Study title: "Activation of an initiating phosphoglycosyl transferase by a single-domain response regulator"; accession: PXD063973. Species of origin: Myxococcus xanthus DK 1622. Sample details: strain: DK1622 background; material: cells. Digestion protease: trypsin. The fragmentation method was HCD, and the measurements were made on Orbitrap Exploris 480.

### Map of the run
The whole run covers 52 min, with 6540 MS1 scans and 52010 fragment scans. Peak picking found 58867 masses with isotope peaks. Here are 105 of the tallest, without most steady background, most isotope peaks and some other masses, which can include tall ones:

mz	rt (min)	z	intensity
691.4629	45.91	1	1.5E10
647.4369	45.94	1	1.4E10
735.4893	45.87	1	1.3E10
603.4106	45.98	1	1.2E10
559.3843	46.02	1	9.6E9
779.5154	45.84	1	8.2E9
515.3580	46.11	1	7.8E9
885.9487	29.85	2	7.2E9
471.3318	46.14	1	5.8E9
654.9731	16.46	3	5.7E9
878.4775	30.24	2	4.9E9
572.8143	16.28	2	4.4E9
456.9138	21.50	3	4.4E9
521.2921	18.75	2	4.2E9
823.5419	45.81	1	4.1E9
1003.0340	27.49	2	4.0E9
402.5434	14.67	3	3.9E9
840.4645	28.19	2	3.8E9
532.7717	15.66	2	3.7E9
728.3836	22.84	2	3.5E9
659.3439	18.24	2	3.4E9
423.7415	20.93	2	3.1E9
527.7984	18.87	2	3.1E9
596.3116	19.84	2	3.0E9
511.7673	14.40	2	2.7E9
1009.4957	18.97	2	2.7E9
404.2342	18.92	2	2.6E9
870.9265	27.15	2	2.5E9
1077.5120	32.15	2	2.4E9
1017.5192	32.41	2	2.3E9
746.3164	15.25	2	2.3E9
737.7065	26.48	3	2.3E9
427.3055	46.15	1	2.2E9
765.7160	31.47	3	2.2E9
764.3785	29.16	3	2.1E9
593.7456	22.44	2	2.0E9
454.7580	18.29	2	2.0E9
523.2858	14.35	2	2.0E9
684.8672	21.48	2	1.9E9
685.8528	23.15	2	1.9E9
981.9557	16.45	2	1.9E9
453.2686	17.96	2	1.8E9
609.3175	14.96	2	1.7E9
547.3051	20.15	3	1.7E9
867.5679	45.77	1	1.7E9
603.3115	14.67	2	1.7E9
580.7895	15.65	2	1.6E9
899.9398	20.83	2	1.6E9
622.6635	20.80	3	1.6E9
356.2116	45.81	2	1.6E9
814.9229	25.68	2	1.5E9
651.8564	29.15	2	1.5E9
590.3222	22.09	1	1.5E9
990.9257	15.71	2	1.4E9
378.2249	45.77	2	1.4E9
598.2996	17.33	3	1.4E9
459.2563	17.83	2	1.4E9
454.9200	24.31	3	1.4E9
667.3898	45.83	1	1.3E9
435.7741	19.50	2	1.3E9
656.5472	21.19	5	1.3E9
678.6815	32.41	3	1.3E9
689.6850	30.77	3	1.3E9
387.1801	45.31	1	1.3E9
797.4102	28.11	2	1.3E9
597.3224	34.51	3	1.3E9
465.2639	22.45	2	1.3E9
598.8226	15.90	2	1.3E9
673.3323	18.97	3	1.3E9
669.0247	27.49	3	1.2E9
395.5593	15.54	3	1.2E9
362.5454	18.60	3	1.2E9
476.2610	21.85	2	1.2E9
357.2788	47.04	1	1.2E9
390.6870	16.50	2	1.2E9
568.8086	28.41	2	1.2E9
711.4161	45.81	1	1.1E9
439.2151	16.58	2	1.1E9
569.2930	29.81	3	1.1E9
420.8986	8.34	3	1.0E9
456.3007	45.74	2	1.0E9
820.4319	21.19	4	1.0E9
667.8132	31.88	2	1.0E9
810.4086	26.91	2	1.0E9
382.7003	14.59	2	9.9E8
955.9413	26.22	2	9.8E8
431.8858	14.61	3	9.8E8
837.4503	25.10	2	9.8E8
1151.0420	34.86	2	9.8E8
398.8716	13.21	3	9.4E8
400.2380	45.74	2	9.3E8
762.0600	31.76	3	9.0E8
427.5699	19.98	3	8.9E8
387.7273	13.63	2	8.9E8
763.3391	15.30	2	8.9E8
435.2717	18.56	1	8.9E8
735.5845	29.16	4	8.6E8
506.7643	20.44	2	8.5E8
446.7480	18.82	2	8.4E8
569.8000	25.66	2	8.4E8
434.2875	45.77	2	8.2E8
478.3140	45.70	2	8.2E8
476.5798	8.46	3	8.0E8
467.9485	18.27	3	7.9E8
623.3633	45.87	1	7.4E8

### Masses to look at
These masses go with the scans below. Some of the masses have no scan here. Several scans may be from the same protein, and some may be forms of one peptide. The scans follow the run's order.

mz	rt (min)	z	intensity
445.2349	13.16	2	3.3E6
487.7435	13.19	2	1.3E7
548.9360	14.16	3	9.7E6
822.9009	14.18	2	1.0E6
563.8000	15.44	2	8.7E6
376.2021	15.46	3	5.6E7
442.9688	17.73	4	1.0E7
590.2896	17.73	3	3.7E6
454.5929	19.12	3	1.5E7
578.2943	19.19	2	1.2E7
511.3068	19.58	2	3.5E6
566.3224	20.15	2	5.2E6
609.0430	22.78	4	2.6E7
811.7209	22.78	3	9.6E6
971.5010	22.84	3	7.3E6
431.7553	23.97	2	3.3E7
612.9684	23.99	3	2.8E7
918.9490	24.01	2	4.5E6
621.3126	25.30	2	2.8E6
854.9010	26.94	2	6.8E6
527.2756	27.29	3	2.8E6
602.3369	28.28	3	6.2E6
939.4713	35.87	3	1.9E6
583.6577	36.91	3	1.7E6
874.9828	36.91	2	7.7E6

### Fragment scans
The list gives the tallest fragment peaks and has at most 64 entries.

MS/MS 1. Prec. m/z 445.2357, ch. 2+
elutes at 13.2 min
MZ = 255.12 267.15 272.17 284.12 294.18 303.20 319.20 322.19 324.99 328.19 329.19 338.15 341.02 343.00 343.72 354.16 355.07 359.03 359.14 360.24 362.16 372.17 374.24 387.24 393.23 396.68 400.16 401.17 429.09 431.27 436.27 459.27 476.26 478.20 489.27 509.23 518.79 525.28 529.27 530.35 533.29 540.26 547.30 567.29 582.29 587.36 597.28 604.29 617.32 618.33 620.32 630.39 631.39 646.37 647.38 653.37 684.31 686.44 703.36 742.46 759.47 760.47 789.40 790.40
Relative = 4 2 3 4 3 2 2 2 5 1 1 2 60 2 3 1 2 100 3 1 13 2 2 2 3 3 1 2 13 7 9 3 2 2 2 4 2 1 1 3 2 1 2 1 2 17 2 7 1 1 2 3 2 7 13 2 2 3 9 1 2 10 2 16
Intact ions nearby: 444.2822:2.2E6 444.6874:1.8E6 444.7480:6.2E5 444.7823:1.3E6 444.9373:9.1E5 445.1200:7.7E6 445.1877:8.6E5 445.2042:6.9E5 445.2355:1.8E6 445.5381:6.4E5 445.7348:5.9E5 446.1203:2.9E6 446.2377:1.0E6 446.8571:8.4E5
Leading candidate: VSVDDAVGK (probable)
Peak assignments: 303.20 (y3); 374.24 (y4); 489.27 (y5); 604.29 (y6); 703.36 (y7); 790.40 (y8)
Further peaks fit a co-eluting peptide: AEHGPSASGM[+15.9949]AFR, charge 3, m/z 445.20; its peaks: 322.19 (y2); 338.15 (b3); 393.23 (y3); 540.26 (y4); 597.28 (y5); 684.31 (y6)

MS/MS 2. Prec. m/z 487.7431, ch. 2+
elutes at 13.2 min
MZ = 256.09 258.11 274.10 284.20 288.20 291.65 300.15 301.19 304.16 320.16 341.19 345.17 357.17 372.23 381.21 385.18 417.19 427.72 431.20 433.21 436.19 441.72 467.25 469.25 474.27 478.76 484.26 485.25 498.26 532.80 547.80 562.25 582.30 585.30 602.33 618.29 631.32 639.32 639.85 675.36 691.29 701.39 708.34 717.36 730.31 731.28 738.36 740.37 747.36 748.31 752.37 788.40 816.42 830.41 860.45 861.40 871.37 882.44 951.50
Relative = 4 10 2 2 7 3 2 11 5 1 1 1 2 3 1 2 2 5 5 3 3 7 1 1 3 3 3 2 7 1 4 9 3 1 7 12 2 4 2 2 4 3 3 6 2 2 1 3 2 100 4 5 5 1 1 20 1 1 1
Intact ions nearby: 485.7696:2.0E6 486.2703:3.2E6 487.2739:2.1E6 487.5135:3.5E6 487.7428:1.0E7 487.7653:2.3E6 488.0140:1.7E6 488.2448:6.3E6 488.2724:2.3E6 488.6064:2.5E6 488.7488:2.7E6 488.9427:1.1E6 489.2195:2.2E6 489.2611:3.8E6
Leading candidate: LLGEEEER (secure)
Peak assignments: 284.20 (b3); 300.15 (LGE internal); 304.16 (y2); 431.20 (y7 2+); 433.21 (y3); 562.25 (y4); 691.29 (y5); 730.31 (y6-H2O); 731.28 (y6-NH3); 748.31 (y6); 861.40 (y7)
Further peaks fit a co-eluting peptide: DAAVMDAPGK, charge 2, m/z 487.73; its peaks: 258.11 (b3); 301.19 (y3); 357.17 (b4); 372.23 (y4); 618.29 (y6); 717.36 (y7); 788.40 (y8)

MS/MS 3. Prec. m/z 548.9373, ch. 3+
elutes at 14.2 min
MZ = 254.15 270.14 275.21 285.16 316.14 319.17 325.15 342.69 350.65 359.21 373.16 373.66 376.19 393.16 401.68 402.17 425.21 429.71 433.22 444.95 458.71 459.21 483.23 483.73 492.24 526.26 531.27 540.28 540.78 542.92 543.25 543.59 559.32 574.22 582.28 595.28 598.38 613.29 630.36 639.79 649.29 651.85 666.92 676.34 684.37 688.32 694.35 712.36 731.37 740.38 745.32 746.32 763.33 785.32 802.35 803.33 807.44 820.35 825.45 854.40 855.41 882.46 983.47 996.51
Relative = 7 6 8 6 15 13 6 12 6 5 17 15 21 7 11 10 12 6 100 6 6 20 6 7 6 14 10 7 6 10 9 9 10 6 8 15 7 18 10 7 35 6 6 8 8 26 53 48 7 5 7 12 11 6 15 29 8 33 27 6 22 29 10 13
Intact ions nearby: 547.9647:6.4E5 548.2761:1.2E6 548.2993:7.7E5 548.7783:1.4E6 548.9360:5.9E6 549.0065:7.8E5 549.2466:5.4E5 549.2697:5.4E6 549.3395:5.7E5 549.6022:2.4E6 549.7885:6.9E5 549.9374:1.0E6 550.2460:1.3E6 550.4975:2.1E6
Leading candidate: SSLHTSVLGNTDGGGSR (secure)
Peak assignments: 270.14 (b3-H2O); 285.16 (LGN internal); 316.14 (y7-H2O 2+); 319.17 (y3); 325.15 (y7 2+); 373.16 (y8-H2O 2+); 373.66 (y8-NH3 2+); 376.19 (y4); 401.68 (y9-H2O 2+); 402.17 (y9-NH3 2+); 425.21 (b4); 433.22 (y5); 458.71 (y10-NH3 2+); 526.26 (b5); 540.28 (b11-H2O 2+); 595.28 (b6-H2O); 613.29 (b6); 649.29 (y7); 684.37 (a7); 694.35 (b7-H2O); 712.36 (b7); 745.32 (y8-H2O); 763.33 (y8); 802.35 (y9-H2O); 803.33 (y9-NH3); 807.44 (b8-H2O); 820.35 (y9); 825.45 (b8); 882.46 (b9); 996.51 (b10)

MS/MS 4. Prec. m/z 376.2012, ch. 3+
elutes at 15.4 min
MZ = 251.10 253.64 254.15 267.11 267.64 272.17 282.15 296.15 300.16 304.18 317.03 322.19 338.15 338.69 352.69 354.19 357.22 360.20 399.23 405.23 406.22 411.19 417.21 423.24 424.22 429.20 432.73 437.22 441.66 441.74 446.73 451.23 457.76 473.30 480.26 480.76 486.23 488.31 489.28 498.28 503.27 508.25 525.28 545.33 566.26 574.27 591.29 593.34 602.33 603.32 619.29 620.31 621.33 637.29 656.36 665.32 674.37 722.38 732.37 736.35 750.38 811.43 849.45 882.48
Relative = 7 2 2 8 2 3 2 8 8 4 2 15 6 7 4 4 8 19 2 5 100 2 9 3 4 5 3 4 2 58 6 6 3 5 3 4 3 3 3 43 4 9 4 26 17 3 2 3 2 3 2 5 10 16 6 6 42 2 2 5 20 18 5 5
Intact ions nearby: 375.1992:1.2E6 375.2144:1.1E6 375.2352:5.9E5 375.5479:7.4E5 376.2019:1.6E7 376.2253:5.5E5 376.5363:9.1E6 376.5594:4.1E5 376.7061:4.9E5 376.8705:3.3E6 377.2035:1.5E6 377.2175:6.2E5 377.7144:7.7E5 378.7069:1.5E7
Leading candidate: MLAHEGLEVK (secure)
Peak assignments: 267.11 (HE internal); 282.15 (EGL-H2O internal); 300.16 (EGL internal); 322.19 (LAH internal); 338.15 (AHE internal); 357.22 (y3-H2O); 406.22 (y7 2+); 429.20 (EGLE internal); 432.73 (y8-H2O 2+); 437.22 (HEGL internal); 441.74 (y8 2+); 451.23 (LAHE internal); 488.31 (y4); 489.28 (y9-H2O 2+); 498.28 (y9 2+); 545.33 (y5); 656.36 (y6-H2O); 674.37 (y6); 811.43 (y7)

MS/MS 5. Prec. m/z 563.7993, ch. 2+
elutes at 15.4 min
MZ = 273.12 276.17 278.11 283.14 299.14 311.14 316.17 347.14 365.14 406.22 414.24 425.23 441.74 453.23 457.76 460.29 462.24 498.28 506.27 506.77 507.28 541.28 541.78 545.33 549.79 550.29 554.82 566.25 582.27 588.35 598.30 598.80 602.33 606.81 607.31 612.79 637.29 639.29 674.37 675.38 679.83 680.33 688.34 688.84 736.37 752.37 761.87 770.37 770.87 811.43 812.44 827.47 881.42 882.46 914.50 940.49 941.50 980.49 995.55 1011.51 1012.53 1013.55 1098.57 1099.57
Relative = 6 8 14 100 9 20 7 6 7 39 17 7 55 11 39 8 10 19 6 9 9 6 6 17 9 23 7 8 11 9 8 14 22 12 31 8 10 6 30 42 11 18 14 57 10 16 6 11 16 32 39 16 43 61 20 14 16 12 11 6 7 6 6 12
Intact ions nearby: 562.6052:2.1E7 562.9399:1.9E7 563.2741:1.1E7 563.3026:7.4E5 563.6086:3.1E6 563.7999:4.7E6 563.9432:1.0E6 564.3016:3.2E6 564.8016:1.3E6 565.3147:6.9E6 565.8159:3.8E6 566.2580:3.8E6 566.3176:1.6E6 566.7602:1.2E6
Same neutral mass as scan 4, at another charge and at about the same time. Recurring here: scan 4's y5, y6, y7, y7 2+, y8 2+ and y9 2+.
Leading candidate: MLAHEGLEVK (secure)
Peak assignments: 316.17 (b3); 406.22 (y7 2+); 425.23 (a4); 441.74 (y8 2+); 453.23 (b4); 498.28 (y9 2+); 545.33 (y5); 582.27 (b5); 639.29 (b6); 674.37 (y6); 752.37 (b7); 811.43 (y7); 881.42 (b8); 882.46 (y8); 980.49 (b9); 995.55 (y9)
Further peaks fit a co-eluting peptide: FYYNSAQHSQALTR, charge 3, m/z 562.61; its peaks: 276.17 (y2); 311.14 (b2); 460.29 (y4); 588.35 (y5); 675.38 (y6); 812.44 (y7); 940.49 (y8); 1098.57 (y10)

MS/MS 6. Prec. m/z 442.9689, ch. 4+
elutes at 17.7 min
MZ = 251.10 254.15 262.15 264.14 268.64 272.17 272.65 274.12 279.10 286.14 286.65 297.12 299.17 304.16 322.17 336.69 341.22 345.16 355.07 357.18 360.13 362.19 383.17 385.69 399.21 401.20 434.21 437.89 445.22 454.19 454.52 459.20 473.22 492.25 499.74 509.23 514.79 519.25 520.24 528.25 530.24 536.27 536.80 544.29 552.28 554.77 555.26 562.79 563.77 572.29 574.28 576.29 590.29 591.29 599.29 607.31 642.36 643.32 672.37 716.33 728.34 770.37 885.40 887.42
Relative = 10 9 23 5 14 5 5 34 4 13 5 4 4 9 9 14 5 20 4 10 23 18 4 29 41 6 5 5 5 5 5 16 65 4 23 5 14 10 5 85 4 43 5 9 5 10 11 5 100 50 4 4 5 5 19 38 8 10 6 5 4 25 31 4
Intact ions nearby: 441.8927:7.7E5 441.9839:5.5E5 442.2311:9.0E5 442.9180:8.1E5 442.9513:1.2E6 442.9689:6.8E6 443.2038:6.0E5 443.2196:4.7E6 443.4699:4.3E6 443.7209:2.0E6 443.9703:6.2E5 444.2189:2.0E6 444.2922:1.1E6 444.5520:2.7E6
Leading candidate: IC[+57.0215]AQVAAGLDYAHHSR (secure)
Peak assignments: 251.10 (DY-CO internal); 262.15 (y2); 268.64 (y4 2+); 274.12 (b2); 279.10 (DY internal); 286.14 (GLD internal); 299.17 (AQV internal); 304.16 (y5 2+); 345.16 (b3); 357.18 (AGLD internal); 360.13 (C[+57.0215]AQ internal); 385.69 (y6 2+); 399.21 (y3); 445.22 (a4); 459.20 (C[+57.0215]AQV internal); 473.22 (b4); 499.74 (y8 2+); 509.23 (YAHH internal); 528.25 (y9 2+); 536.27 (y4); 544.29 (a5); 554.77 (y10-H2O 2+); 555.26 (b5-NH3); 563.77 (y10 2+); 572.29 (b5); 590.29 (prec 3+); 599.29 (y11 2+); 607.31 (y5); 643.32 (b6); 770.37 (y6); 885.40 (y7)

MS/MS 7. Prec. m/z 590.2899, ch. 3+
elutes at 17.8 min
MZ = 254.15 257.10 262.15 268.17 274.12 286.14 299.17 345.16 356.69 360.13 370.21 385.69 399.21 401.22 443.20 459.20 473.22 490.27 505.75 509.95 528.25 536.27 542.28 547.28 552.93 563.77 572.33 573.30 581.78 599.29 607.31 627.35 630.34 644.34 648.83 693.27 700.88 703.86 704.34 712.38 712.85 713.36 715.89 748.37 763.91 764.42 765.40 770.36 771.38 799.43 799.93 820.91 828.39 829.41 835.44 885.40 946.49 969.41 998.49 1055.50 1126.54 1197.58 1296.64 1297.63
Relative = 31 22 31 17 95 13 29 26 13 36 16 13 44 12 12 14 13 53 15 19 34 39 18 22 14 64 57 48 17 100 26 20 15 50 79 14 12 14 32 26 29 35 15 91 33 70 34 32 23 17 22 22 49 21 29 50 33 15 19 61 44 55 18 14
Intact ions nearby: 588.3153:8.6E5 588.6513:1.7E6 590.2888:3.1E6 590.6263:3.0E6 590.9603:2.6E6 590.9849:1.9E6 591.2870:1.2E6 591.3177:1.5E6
Same neutral mass as scan 6, in a different charge state and at about the same time. Recurring here: scan 6's y4, y5, y6, y6 2+, y7, y9 2+, y10 2+ and y11 2+.
Leading candidate: IC[+57.0215]AQVAAGLDYAHHSR (secure)
Peak assignments: 262.15 (y2); 274.12 (b2); 286.14 (GLD internal); 299.17 (AQV internal); 345.16 (b3); 360.13 (C[+57.0215]AQ internal); 370.21 (AQVA internal); 385.69 (y6 2+); 399.21 (y3); 443.20 (y7 2+); 459.20 (C[+57.0215]AQV internal); 473.22 (b4); 528.25 (y9 2+); 536.27 (y4); 563.77 (y10 2+); 599.29 (y11 2+); 607.31 (y5); 648.83 (y12 2+); 703.86 (y13-H2O 2+); 704.34 (y13-NH3 2+); 712.85 (y13 2+); 713.36 (y13 2+ M+1); 748.37 (y14 2+); 770.36 (y6); 771.38 (b8); 828.39 (y15 2+); 885.40 (y7); 998.49 (y8); 1055.50 (y9); 1126.54 (y10); 1197.58 (y11); 1296.64 (y12)

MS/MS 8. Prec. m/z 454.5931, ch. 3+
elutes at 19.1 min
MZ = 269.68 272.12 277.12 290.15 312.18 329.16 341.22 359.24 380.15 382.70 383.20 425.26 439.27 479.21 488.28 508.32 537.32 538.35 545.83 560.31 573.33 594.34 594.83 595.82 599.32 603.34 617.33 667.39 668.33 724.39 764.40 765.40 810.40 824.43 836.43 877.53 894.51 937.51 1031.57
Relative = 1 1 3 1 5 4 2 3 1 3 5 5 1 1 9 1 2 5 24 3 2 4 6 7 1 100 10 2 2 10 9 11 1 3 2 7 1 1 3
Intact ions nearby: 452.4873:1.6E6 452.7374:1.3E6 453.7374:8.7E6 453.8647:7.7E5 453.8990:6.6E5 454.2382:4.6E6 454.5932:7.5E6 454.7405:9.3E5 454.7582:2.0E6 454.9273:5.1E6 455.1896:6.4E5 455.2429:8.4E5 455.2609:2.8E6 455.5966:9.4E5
Leading candidate: GVDGRPLELIHR (secure)
Peak assignments: 269.68 (y4 2+); 272.12 (b3); 312.18 (y2); 329.16 (DGR internal); 425.26 (y3); 439.27 (y7 2+); 508.32 (y8-H2O 2+); 537.32 (y9-NH3 2+); 538.35 (y4); 545.83 (y9 2+); 594.34 (b11 2+); 594.83 (y10-NH3 2+); 603.34 (y10 2+); 667.39 (y5); 824.43 (b8); 877.53 (y7); 937.51 (b9)

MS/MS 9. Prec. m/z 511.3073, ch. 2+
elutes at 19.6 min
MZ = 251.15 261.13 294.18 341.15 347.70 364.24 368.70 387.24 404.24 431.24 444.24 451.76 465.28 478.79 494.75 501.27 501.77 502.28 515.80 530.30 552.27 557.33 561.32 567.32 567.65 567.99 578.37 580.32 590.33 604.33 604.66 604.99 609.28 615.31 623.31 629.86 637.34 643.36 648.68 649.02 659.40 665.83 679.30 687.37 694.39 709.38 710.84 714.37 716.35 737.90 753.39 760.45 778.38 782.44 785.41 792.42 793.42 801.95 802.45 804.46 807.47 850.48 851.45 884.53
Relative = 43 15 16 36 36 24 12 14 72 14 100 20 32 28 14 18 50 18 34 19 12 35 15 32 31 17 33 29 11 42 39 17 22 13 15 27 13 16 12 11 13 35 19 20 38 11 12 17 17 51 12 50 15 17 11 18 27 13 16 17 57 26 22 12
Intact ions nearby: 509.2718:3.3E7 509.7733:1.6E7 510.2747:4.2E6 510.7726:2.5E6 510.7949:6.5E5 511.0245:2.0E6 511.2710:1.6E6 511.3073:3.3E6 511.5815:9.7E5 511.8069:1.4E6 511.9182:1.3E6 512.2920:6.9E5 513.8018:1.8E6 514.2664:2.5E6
Leading candidate: TILHIPEAK (secure)
Peak assignments: 347.70 (y6 2+); 364.24 (ILH internal); 404.24 (y7 2+); 444.24 (y4); 465.28 (b4); 557.33 (y5); 578.37 (b5); 694.39 (y6); 804.46 (b7); 807.47 (y7)

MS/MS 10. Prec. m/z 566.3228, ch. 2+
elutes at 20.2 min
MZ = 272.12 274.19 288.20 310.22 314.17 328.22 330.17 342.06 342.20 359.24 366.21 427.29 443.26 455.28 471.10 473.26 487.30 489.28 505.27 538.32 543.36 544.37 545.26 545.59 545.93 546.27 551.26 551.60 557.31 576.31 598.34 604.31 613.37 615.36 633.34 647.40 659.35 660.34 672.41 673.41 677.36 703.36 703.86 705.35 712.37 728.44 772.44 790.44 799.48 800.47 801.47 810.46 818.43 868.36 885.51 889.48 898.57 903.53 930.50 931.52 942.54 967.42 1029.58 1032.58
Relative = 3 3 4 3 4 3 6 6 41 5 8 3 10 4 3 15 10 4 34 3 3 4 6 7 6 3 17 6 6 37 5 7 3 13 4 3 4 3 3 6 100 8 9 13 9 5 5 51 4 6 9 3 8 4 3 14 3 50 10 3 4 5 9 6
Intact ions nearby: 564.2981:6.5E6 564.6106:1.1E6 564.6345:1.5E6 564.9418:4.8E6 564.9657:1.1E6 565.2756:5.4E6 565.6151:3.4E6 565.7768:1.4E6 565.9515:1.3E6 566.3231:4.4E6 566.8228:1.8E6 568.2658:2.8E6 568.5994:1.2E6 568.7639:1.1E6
Leading candidate: VELLTAGTTAR (secure)
Peak assignments: 328.22 (LLT internal); 330.17 (y3-NH3); 342.20 (b3); 427.29 (a4); 443.26 (y9-H2O 2+); 455.28 (b4); 505.27 (y5); 538.32 (b5-H2O); 576.31 (y6); 659.35 (y7-H2O); 677.36 (y7); 772.44 (y8-H2O); 790.44 (y8); 885.51 (y9-H2O); 903.53 (y9)

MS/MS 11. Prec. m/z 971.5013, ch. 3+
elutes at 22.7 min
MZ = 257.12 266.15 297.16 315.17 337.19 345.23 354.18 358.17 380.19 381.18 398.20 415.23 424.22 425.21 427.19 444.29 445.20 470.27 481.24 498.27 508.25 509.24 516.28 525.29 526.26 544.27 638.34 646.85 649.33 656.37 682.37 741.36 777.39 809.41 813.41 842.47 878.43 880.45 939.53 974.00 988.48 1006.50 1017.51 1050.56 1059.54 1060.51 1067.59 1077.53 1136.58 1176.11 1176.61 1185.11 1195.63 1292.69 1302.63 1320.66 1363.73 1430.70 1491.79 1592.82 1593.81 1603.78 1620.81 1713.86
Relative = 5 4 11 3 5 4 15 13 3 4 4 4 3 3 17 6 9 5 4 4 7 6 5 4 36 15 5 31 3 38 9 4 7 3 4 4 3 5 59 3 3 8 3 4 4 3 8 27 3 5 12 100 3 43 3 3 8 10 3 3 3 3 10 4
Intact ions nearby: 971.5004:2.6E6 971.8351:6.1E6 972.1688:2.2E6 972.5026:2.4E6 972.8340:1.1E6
Leading candidate: TQQSVPPAASGPAQTQAPQQPSVPDVVAR (secure)
Peak assignments: 257.12 (QQ internal); 266.15 (PPA internal); 297.16 (PAQ internal); 315.17 (QSV internal); 337.19 (PPAA internal); 345.23 (y3); 354.18 (PQQ internal); 358.17 (b3); 398.20 (PAQT internal); 424.22 (PPAAS internal); 425.21 (QAPQ internal); 427.19 (b4-H2O); 444.29 (y4); 445.20 (b4); 470.27 (y9 2+); 481.24 (PPAASG internal); 516.28 (a5); 525.29 (y10-H2O 2+); 526.26 (b5-H2O); 544.27 (b5); 638.34 (y12-NH3 2+); 646.85 (y12 2+); 656.37 (y6); 682.37 (y13 2+); 809.41 (b8); 842.47 (y8); 880.45 (b9); 939.53 (y9); 1006.50 (b11-H2O); 1050.56 (y10-NH3); 1067.59 (y10); 1136.58 (y23 2+); 1176.11 (y24-H2O 2+); 1176.61 (y24-NH3 2+); 1185.11 (y24 2+); 1195.63 (y11); 1292.69 (y12); 1302.63 (b14-H2O); 1320.66 (b14); 1363.73 (y13); 1491.79 (y14); 1592.82 (y15); 1603.78 (b17-NH3); 1620.81 (b17)

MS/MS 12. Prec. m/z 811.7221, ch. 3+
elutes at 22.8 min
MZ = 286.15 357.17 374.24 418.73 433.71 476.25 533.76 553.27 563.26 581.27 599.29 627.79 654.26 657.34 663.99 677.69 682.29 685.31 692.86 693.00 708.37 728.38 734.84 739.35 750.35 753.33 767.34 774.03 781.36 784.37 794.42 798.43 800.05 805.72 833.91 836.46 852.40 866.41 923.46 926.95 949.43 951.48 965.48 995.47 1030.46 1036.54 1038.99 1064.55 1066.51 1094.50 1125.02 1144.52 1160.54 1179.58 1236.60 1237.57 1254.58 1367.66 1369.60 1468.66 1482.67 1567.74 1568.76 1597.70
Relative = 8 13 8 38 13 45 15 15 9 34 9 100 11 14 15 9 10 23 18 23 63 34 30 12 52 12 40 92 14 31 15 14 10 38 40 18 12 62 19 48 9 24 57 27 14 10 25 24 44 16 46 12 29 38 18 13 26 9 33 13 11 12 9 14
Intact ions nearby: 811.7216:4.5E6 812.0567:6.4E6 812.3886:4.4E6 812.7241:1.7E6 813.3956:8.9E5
Leading candidate: IAGDSHWVVVDGMDDKGNYQVK (secure)
Peak assignments: 286.15 (WV internal); 374.24 (y3); 418.73 (y7 2+); 433.71 (b8 2+); 476.25 (y8 2+); 533.76 (y9 2+); 553.27 (a6); 563.26 (b6-H2O); 581.27 (b6); 599.29 (y10 2+); 627.79 (y11 2+); 685.31 (y12 2+); 708.37 (y6); 734.84 (y13 2+); 739.35 (a7); 750.35 (y20 3+); 767.34 (b7); 774.03 (y21 3+); 784.37 (y14 2+); 805.72 (prec-H2O 3+); 833.91 (y15 2+); 836.46 (y7); 866.41 (b8); 926.95 (y16 2+); 951.48 (y8); 965.48 (b9); 995.47 (y17 2+); 1030.46 (b19 2+); 1038.99 (y18 2+); 1064.55 (b10); 1066.51 (y9); 1094.50 (b20 2+); 1125.02 (y20 2+); 1160.54 (y21 2+); 1179.58 (b11); 1236.60 (b12); 1254.58 (y11); 1367.66 (b13); 1369.60 (y12); 1468.66 (y13); 1482.67 (b14); 1567.74 (y14); 1597.70 (b15)

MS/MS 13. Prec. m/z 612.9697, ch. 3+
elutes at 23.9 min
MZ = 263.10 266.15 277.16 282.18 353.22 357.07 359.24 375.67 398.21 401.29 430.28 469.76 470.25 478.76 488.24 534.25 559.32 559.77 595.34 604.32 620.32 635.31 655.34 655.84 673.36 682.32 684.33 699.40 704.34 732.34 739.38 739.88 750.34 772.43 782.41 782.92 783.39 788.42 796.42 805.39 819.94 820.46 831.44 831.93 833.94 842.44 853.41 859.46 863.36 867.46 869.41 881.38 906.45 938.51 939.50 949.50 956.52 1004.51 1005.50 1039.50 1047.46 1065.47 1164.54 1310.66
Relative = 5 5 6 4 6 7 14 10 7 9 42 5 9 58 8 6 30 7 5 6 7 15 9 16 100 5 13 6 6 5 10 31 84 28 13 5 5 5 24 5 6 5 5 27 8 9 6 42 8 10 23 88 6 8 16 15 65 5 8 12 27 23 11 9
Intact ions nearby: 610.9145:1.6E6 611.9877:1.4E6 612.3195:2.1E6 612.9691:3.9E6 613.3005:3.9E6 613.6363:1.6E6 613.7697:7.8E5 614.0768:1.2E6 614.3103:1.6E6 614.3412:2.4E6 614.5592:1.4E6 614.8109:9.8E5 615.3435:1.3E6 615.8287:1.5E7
Leading candidate: KGTSNFDMPSVNEALAR (secure)
Peak assignments: 263.10 (FD internal); 359.24 (y3); 375.67 (b7 2+); 398.21 (PSVN internal); 430.28 (y4); 469.76 (y9-H2O 2+); 470.25 (y9-NH3 2+); 478.76 (y9 2+); 488.24 (b5); 559.32 (y5); 673.36 (y6); 750.34 (b7); 772.43 (y7); 842.44 (y8-NH3); 859.46 (y8); 881.38 (b8); 938.51 (y9-H2O); 939.50 (y9-NH3); 956.52 (y9); 1047.46 (b10-H2O); 1065.47 (b10); 1164.54 (b11)

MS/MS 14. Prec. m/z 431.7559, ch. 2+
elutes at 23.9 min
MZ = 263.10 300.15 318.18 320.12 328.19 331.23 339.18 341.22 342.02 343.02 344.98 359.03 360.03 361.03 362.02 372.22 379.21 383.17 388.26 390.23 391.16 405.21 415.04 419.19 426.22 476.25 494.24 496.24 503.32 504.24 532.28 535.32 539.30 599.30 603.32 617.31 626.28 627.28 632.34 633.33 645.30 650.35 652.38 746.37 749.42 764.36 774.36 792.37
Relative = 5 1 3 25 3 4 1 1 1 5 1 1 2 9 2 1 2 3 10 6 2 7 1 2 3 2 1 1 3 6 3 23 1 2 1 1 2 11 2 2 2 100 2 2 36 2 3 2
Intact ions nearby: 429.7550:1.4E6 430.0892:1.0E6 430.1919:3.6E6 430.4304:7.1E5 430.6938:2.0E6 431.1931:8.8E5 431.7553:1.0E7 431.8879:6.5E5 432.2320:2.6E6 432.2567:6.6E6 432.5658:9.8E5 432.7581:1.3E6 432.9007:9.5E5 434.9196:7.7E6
Leading candidate: LVDFGIAK (probable)
Peak assignments: 263.10 (DF internal); 318.18 (FGI internal); 320.12 (DFG internal); 328.19 (b3); 331.23 (y3); 388.26 (y4); 532.28 (b5); 535.32 (y5); 632.34 (y6-H2O); 633.33 (y6-NH3); 650.35 (y6); 749.42 (y7)

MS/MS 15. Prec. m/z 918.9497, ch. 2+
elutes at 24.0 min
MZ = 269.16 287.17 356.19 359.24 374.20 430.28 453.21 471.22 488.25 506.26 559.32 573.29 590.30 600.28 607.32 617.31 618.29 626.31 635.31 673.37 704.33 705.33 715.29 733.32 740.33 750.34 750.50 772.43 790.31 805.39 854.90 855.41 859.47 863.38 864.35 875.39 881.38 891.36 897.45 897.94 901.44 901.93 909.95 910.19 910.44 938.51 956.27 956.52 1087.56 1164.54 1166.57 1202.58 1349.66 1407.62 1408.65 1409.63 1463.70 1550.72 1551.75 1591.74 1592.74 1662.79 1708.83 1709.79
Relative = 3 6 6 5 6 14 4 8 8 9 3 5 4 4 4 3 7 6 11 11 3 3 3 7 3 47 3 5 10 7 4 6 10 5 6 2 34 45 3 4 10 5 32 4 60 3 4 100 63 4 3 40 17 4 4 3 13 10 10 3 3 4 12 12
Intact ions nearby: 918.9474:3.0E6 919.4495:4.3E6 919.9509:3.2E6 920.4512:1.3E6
Same neutral mass as scan 13, at another charge and at about the same time. The peaks in common include that scan's b11, y3, y4, y5, y6, y7, y8 and y9.
Leading candidate: KGTSNFDMPSVNEALAR (secure)
Peak assignments: 269.16 (b3-H2O); 287.17 (b3); 356.19 (b4-H2O); 359.24 (y3); 374.20 (b4); 430.28 (y4); 471.22 (b5-NH3); 488.25 (b5); 559.32 (y5); 607.32 (a6); 617.31 (b6-H2O); 618.29 (b6-NH3); 635.31 (b6); 673.37 (y6); 733.32 (b7-NH3); 750.34 (b7); 772.43 (y7); 854.90 (y16 2+); 855.41 (y16 2+ M+1); 859.47 (y8); 863.38 (b8-H2O); 864.35 (b8-NH3); 881.38 (b8); 909.95 (prec-H2O 2+); 910.44 (prec-NH3 2+); 938.51 (y9-H2O); 956.52 (y9); 1087.56 (y10); 1164.54 (b11); 1202.58 (y11); 1349.66 (y12); 1407.62 (b13); 1463.70 (y13); 1550.72 (y14); 1591.74 (b15); 1592.74 (b15 M+1); 1662.79 (b16); 1708.83 (y16)

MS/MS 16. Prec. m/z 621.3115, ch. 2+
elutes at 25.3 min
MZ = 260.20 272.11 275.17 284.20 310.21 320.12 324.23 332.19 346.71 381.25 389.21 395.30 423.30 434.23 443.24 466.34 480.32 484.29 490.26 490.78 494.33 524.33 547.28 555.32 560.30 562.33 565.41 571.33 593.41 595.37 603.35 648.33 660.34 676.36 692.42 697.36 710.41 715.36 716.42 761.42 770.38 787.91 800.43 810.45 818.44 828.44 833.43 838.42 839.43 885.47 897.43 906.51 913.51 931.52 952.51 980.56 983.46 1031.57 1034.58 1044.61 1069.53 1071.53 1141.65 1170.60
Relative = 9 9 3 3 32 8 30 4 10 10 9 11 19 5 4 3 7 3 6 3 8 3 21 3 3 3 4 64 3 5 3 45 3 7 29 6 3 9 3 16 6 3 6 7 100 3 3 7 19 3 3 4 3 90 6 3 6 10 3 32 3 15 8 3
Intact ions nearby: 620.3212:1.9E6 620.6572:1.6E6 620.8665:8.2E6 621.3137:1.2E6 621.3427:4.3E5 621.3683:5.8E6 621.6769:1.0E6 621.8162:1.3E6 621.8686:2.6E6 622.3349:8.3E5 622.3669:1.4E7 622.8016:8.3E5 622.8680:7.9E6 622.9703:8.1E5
Leading candidate: GTMLYEITTGR (favoured)
Peak assignments: 272.11 (b3-H2O); 434.23 (y4); 676.36 (y6); 839.43 (y7); 952.51 (y8)

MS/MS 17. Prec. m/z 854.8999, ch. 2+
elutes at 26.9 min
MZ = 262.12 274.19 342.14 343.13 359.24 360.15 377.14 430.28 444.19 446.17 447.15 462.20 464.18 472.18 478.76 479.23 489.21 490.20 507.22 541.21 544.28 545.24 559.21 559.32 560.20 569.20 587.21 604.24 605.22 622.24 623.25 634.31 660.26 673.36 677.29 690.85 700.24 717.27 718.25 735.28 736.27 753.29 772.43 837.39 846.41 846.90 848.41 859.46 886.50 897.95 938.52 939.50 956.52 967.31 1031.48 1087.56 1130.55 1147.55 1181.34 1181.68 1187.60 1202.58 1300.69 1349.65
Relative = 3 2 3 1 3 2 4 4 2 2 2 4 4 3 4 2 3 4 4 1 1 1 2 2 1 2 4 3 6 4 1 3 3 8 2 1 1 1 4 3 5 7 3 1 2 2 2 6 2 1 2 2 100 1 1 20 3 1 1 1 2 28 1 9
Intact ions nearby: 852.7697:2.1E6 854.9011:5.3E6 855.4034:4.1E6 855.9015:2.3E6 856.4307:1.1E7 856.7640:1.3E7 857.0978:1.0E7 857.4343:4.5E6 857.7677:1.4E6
Compared with scan 15, this peptide measures about 128.10 Da lighter. Recurring here: scan 15's y5, y6, y7, y8, y9, y10, y11 and y12. Moved by the same mass: scan 15's b5 to 360.15 (b4 here), b6 to 507.22 (b5 here), b7 to 622.24 (b6 here), b8 to 753.29 (b7 here).
Leading candidate: GTSNFDMPSVNEALAR (secure)
Peak assignments: 262.12 (NF internal); 342.14 (b4-H2O); 343.13 (b4-NH3); 359.24 (y3); 360.15 (b4); 377.14 (NFD internal); 430.28 (y4); 464.18 (SNFD internal); 478.76 (y9 2+); 489.21 (b5-H2O); 490.20 (b5-NH3); 507.22 (b5); 544.28 (y10 2+); 559.32 (y5); 604.24 (b6-H2O); 605.22 (b6-NH3); 622.24 (b6); 673.36 (y6); 735.28 (b7-H2O); 736.27 (b7-NH3); 753.29 (b7); 772.43 (y7); 859.46 (y8); 939.50 (y9-NH3); 956.52 (y9); 1087.56 (y10); 1202.58 (y11); 1349.65 (y12)

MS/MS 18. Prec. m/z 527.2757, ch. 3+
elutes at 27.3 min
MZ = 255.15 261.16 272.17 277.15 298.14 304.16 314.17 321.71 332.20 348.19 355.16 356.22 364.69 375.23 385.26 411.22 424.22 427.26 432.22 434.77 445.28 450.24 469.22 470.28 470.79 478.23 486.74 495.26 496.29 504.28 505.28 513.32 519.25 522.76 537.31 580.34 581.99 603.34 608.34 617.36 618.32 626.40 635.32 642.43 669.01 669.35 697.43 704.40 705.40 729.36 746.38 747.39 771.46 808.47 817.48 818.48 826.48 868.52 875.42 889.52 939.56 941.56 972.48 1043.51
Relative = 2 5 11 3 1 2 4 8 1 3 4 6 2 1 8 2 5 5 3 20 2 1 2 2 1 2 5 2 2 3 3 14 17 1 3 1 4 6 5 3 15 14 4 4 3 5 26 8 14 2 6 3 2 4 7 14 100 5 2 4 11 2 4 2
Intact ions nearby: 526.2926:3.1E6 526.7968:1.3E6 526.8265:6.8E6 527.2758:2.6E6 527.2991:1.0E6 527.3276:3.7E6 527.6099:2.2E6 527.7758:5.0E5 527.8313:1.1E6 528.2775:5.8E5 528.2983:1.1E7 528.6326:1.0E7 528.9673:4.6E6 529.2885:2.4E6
Leading candidate: FLYLAPEQVSQER (secure)
Peak assignments: 261.16 (b2); 298.14 (APE internal); 304.16 (y2); 348.19 (YLA internal); 355.16 (PEQ internal); 364.69 (y6-H2O 2+); 411.22 (LAPE internal); 424.22 (b3); 432.22 (y3); 478.23 (y8-NH3 2+); 486.74 (y8 2+); 519.25 (y4); 537.31 (b4); 608.34 (b5); 618.32 (y5); 705.40 (b6); 729.36 (y6-NH3); 746.38 (y6); 875.42 (y7); 972.48 (y8); 1043.51 (y9)
Further peaks fit a co-eluting peptide: IIEALQLPR, charge 2, m/z 526.83; its peaks: 272.17 (y2); 356.22 (b3); 385.26 (y3); 427.26 (b4); 513.32 (y4); 626.40 (y5); 697.43 (y6); 826.48 (y7); 939.56 (y8)

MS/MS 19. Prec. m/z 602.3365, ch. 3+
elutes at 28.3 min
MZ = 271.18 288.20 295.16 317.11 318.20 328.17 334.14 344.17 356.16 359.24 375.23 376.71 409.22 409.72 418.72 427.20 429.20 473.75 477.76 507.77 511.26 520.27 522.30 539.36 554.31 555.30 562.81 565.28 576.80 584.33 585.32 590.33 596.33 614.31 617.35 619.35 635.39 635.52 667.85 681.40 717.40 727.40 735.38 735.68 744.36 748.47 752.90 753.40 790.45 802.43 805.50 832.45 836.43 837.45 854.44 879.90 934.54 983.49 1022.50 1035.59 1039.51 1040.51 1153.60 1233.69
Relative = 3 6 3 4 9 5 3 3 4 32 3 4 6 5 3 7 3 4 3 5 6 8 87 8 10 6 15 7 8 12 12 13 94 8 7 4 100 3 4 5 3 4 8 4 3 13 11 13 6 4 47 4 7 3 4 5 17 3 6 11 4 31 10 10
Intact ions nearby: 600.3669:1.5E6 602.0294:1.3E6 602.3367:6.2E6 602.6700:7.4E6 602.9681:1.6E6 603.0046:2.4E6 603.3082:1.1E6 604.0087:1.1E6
Leading candidate: QPFAKPTTEGILYAIR (secure)
Peak assignments: 271.18 (y2-NH3); 288.20 (y2); 318.20 (y5 2+); 356.16 (b3-NH3); 359.24 (y3); 376.71 (b7-H2O 2+); 427.20 (b4-NH3); 520.27 (b10-H2O 2+); 522.30 (y4); 554.31 (b5-H2O); 555.30 (b5-NH3); 576.80 (b11-H2O 2+); 596.33 (prec-H2O 3+); 617.35 (y11 2+); 635.39 (y5); 681.40 (y12 2+); 748.47 (y6); 753.40 (b7-NH3); 790.45 (y14 2+); 805.50 (y7); 854.44 (b8-NH3); 934.54 (y8); 983.49 (b9-NH3); 1035.59 (y9); 1039.51 (b10-H2O); 1040.51 (b10-NH3); 1153.60 (b11-NH3); 1233.69 (y11)

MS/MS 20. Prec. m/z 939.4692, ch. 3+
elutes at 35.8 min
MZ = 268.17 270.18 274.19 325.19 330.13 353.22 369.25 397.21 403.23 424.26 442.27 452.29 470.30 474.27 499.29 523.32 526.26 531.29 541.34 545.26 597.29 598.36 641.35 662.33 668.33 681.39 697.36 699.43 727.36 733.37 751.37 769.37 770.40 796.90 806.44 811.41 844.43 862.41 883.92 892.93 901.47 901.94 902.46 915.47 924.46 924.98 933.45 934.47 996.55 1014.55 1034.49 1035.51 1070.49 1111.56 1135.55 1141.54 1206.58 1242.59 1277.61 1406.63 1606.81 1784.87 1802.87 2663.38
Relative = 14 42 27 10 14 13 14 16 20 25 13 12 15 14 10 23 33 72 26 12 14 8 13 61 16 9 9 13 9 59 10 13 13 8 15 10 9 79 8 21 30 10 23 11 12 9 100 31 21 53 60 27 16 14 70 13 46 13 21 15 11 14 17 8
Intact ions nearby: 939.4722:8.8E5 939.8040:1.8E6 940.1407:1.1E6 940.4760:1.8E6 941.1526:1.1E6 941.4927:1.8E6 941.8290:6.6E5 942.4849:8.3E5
Leading candidate: VAVVTAGTSDIPVAEEAATTAEAMGAEVR (secure)
Peak assignments: 268.17 (PVA internal); 270.18 (b3); 274.19 (y2); 330.13 (AEE internal); 369.25 (b4); 397.21 (PVAE internal); 403.23 (y3); 452.29 (b5-H2O); 470.30 (b5); 474.27 (y4); 523.32 (b6-H2O); 526.26 (PVAEE internal); 531.29 (y5); 541.34 (b6); 597.29 (PVAEEA internal); 598.36 (b7); 662.33 (y6); 681.39 (b8-H2O); 733.37 (y7); 862.41 (y8); 892.93 (y18-H2O 2+); 901.47 (b10); 901.94 (y18 2+); 933.45 (y9); 996.55 (b11-H2O); 1014.55 (b11); 1034.49 (y10); 1135.55 (y11); 1206.58 (y12); 1277.61 (y13); 1784.87 (y18-H2O); 1802.87 (y18)

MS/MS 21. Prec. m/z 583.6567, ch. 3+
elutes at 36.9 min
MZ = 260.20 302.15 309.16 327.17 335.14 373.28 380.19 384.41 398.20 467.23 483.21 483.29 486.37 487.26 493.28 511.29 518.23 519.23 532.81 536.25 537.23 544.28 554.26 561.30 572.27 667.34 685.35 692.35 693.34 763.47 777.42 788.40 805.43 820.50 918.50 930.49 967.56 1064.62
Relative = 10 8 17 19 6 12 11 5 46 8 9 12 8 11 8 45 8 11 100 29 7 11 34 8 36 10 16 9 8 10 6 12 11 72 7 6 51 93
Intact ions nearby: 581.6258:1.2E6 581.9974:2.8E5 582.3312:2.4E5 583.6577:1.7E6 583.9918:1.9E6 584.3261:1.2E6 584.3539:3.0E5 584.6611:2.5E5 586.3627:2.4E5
Leading candidate: SSPQTAIPFGNYLLIK (secure)
Peak assignments: 260.20 (y2); 302.15 (PFG internal); 309.16 (PQT-H2O internal); 327.17 (PQT internal); 373.28 (y3); 398.20 (PQTA internal); 483.21 (b5-H2O); 486.37 (y4); 511.29 (PQTAI internal); 532.81 (y9 2+); 554.26 (b6-H2O); 572.27 (b6); 667.34 (b7-H2O); 685.35 (b7); 763.47 (y6); 820.50 (y7); 967.56 (y8); 1064.62 (y9)

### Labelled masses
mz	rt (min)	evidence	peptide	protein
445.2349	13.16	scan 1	VSVDDAVGK	Circadian phase modifier CpmA-like protein (Q1CXR6)
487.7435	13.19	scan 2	LLGEEEER	non-specific serine/threonine protein kinase (Q1D958)
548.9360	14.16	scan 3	SSLHTSVLGNTDGGGSR	Peptidase C39 domain-containing protein (Q1DG25)
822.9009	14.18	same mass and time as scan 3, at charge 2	SSLHTSVLGNTDGGGSR	Peptidase C39 domain-containing protein (Q1DG25)
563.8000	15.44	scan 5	MLAHEGLEVK	Peptidase C39 domain-containing protein (Q1DG25)
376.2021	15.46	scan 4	MLAHEGLEVK	Peptidase C39 domain-containing protein (Q1DG25)
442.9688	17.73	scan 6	IC[+57.0215]AQVAAGLDYAHHSR	non-specific serine/threonine protein kinase (Q1D958)
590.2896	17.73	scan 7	IC[+57.0215]AQVAAGLDYAHHSR	non-specific serine/threonine protein kinase (Q1D958)
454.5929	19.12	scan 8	GVDGRPLELIHR	non-specific serine/threonine protein kinase (Q1D958)
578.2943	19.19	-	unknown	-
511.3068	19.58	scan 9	TILHIPEAK	non-specific serine/threonine protein kinase (Q1D958)
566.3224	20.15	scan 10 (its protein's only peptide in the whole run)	VELLTAGTTAR	Lipoprotein (Q1CXN6) (rests on one peptide)
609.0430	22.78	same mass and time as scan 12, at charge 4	IAGDSHWVVVDGMDDKGNYQVK	Peptidase C39 domain-containing protein (Q1DG25)
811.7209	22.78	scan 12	IAGDSHWVVVDGMDDKGNYQVK	Peptidase C39 domain-containing protein (Q1DG25)
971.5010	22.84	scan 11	TQQSVPPAASGPAQTQAPQQPSVPDVVAR	Peptidase C39 domain-containing protein (Q1DG25)
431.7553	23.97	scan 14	LVDFGIAK	non-specific serine/threonine protein kinase (Q1D958)
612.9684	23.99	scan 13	KGTSNFDMPSVNEALAR	Peptidase C39 domain-containing protein (Q1DG25)
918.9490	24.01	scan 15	KGTSNFDMPSVNEALAR	Peptidase C39 domain-containing protein (Q1DG25)
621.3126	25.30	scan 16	GTMLYEITTGR (uncertain)	non-specific serine/threonine protein kinase (Q1D958), if the peptide is right
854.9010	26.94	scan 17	GTSNFDMPSVNEALAR	Peptidase C39 domain-containing protein (Q1DG25)
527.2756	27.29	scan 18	FLYLAPEQVSQER	non-specific serine/threonine protein kinase (Q1D958)
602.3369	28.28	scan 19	QPFAKPTTEGILYAIR	non-specific serine/threonine protein kinase (Q1D958)
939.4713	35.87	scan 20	VAVVTAGTSDIPVAEEAATTAEAMGAEVR	Circadian phase modifier CpmA-like protein (Q1CXR6)
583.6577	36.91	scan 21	SSPQTAIPFGNYLLIK	non-specific serine/threonine protein kinase (Q1D958)
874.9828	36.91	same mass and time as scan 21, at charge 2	SSPQTAIPFGNYLLIK	non-specific serine/threonine protein kinase (Q1D958)

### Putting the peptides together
- Scans 1 and 20: 2 peptides of Circadian phase modifier CpmA-like protein (MXAN_6690, Q1CXR6). These scans cover residues 18-26 and 119-147 of its 250 residues.
- Scans 2, 6, 7, 8, 9, 14, 18, 19 and 21: 8 peptides of non-specific serine/threonine protein kinase (MXAN_2596, Q1D958). These scans cover residues 23-38, 141-168, 185-192, 209-221, 243-258 and 324-340 of its 841 residues. Scan 16 may belong here too.
- Scans 3, 4, 5, 11, 12, 13, 15 and 17: 6 peptides of Peptidase C39 domain-containing protein (MXAN_0115, Q1DG25). These scans cover residues 29-57, 124-150, 171-192 and 242-258 of its 268 residues.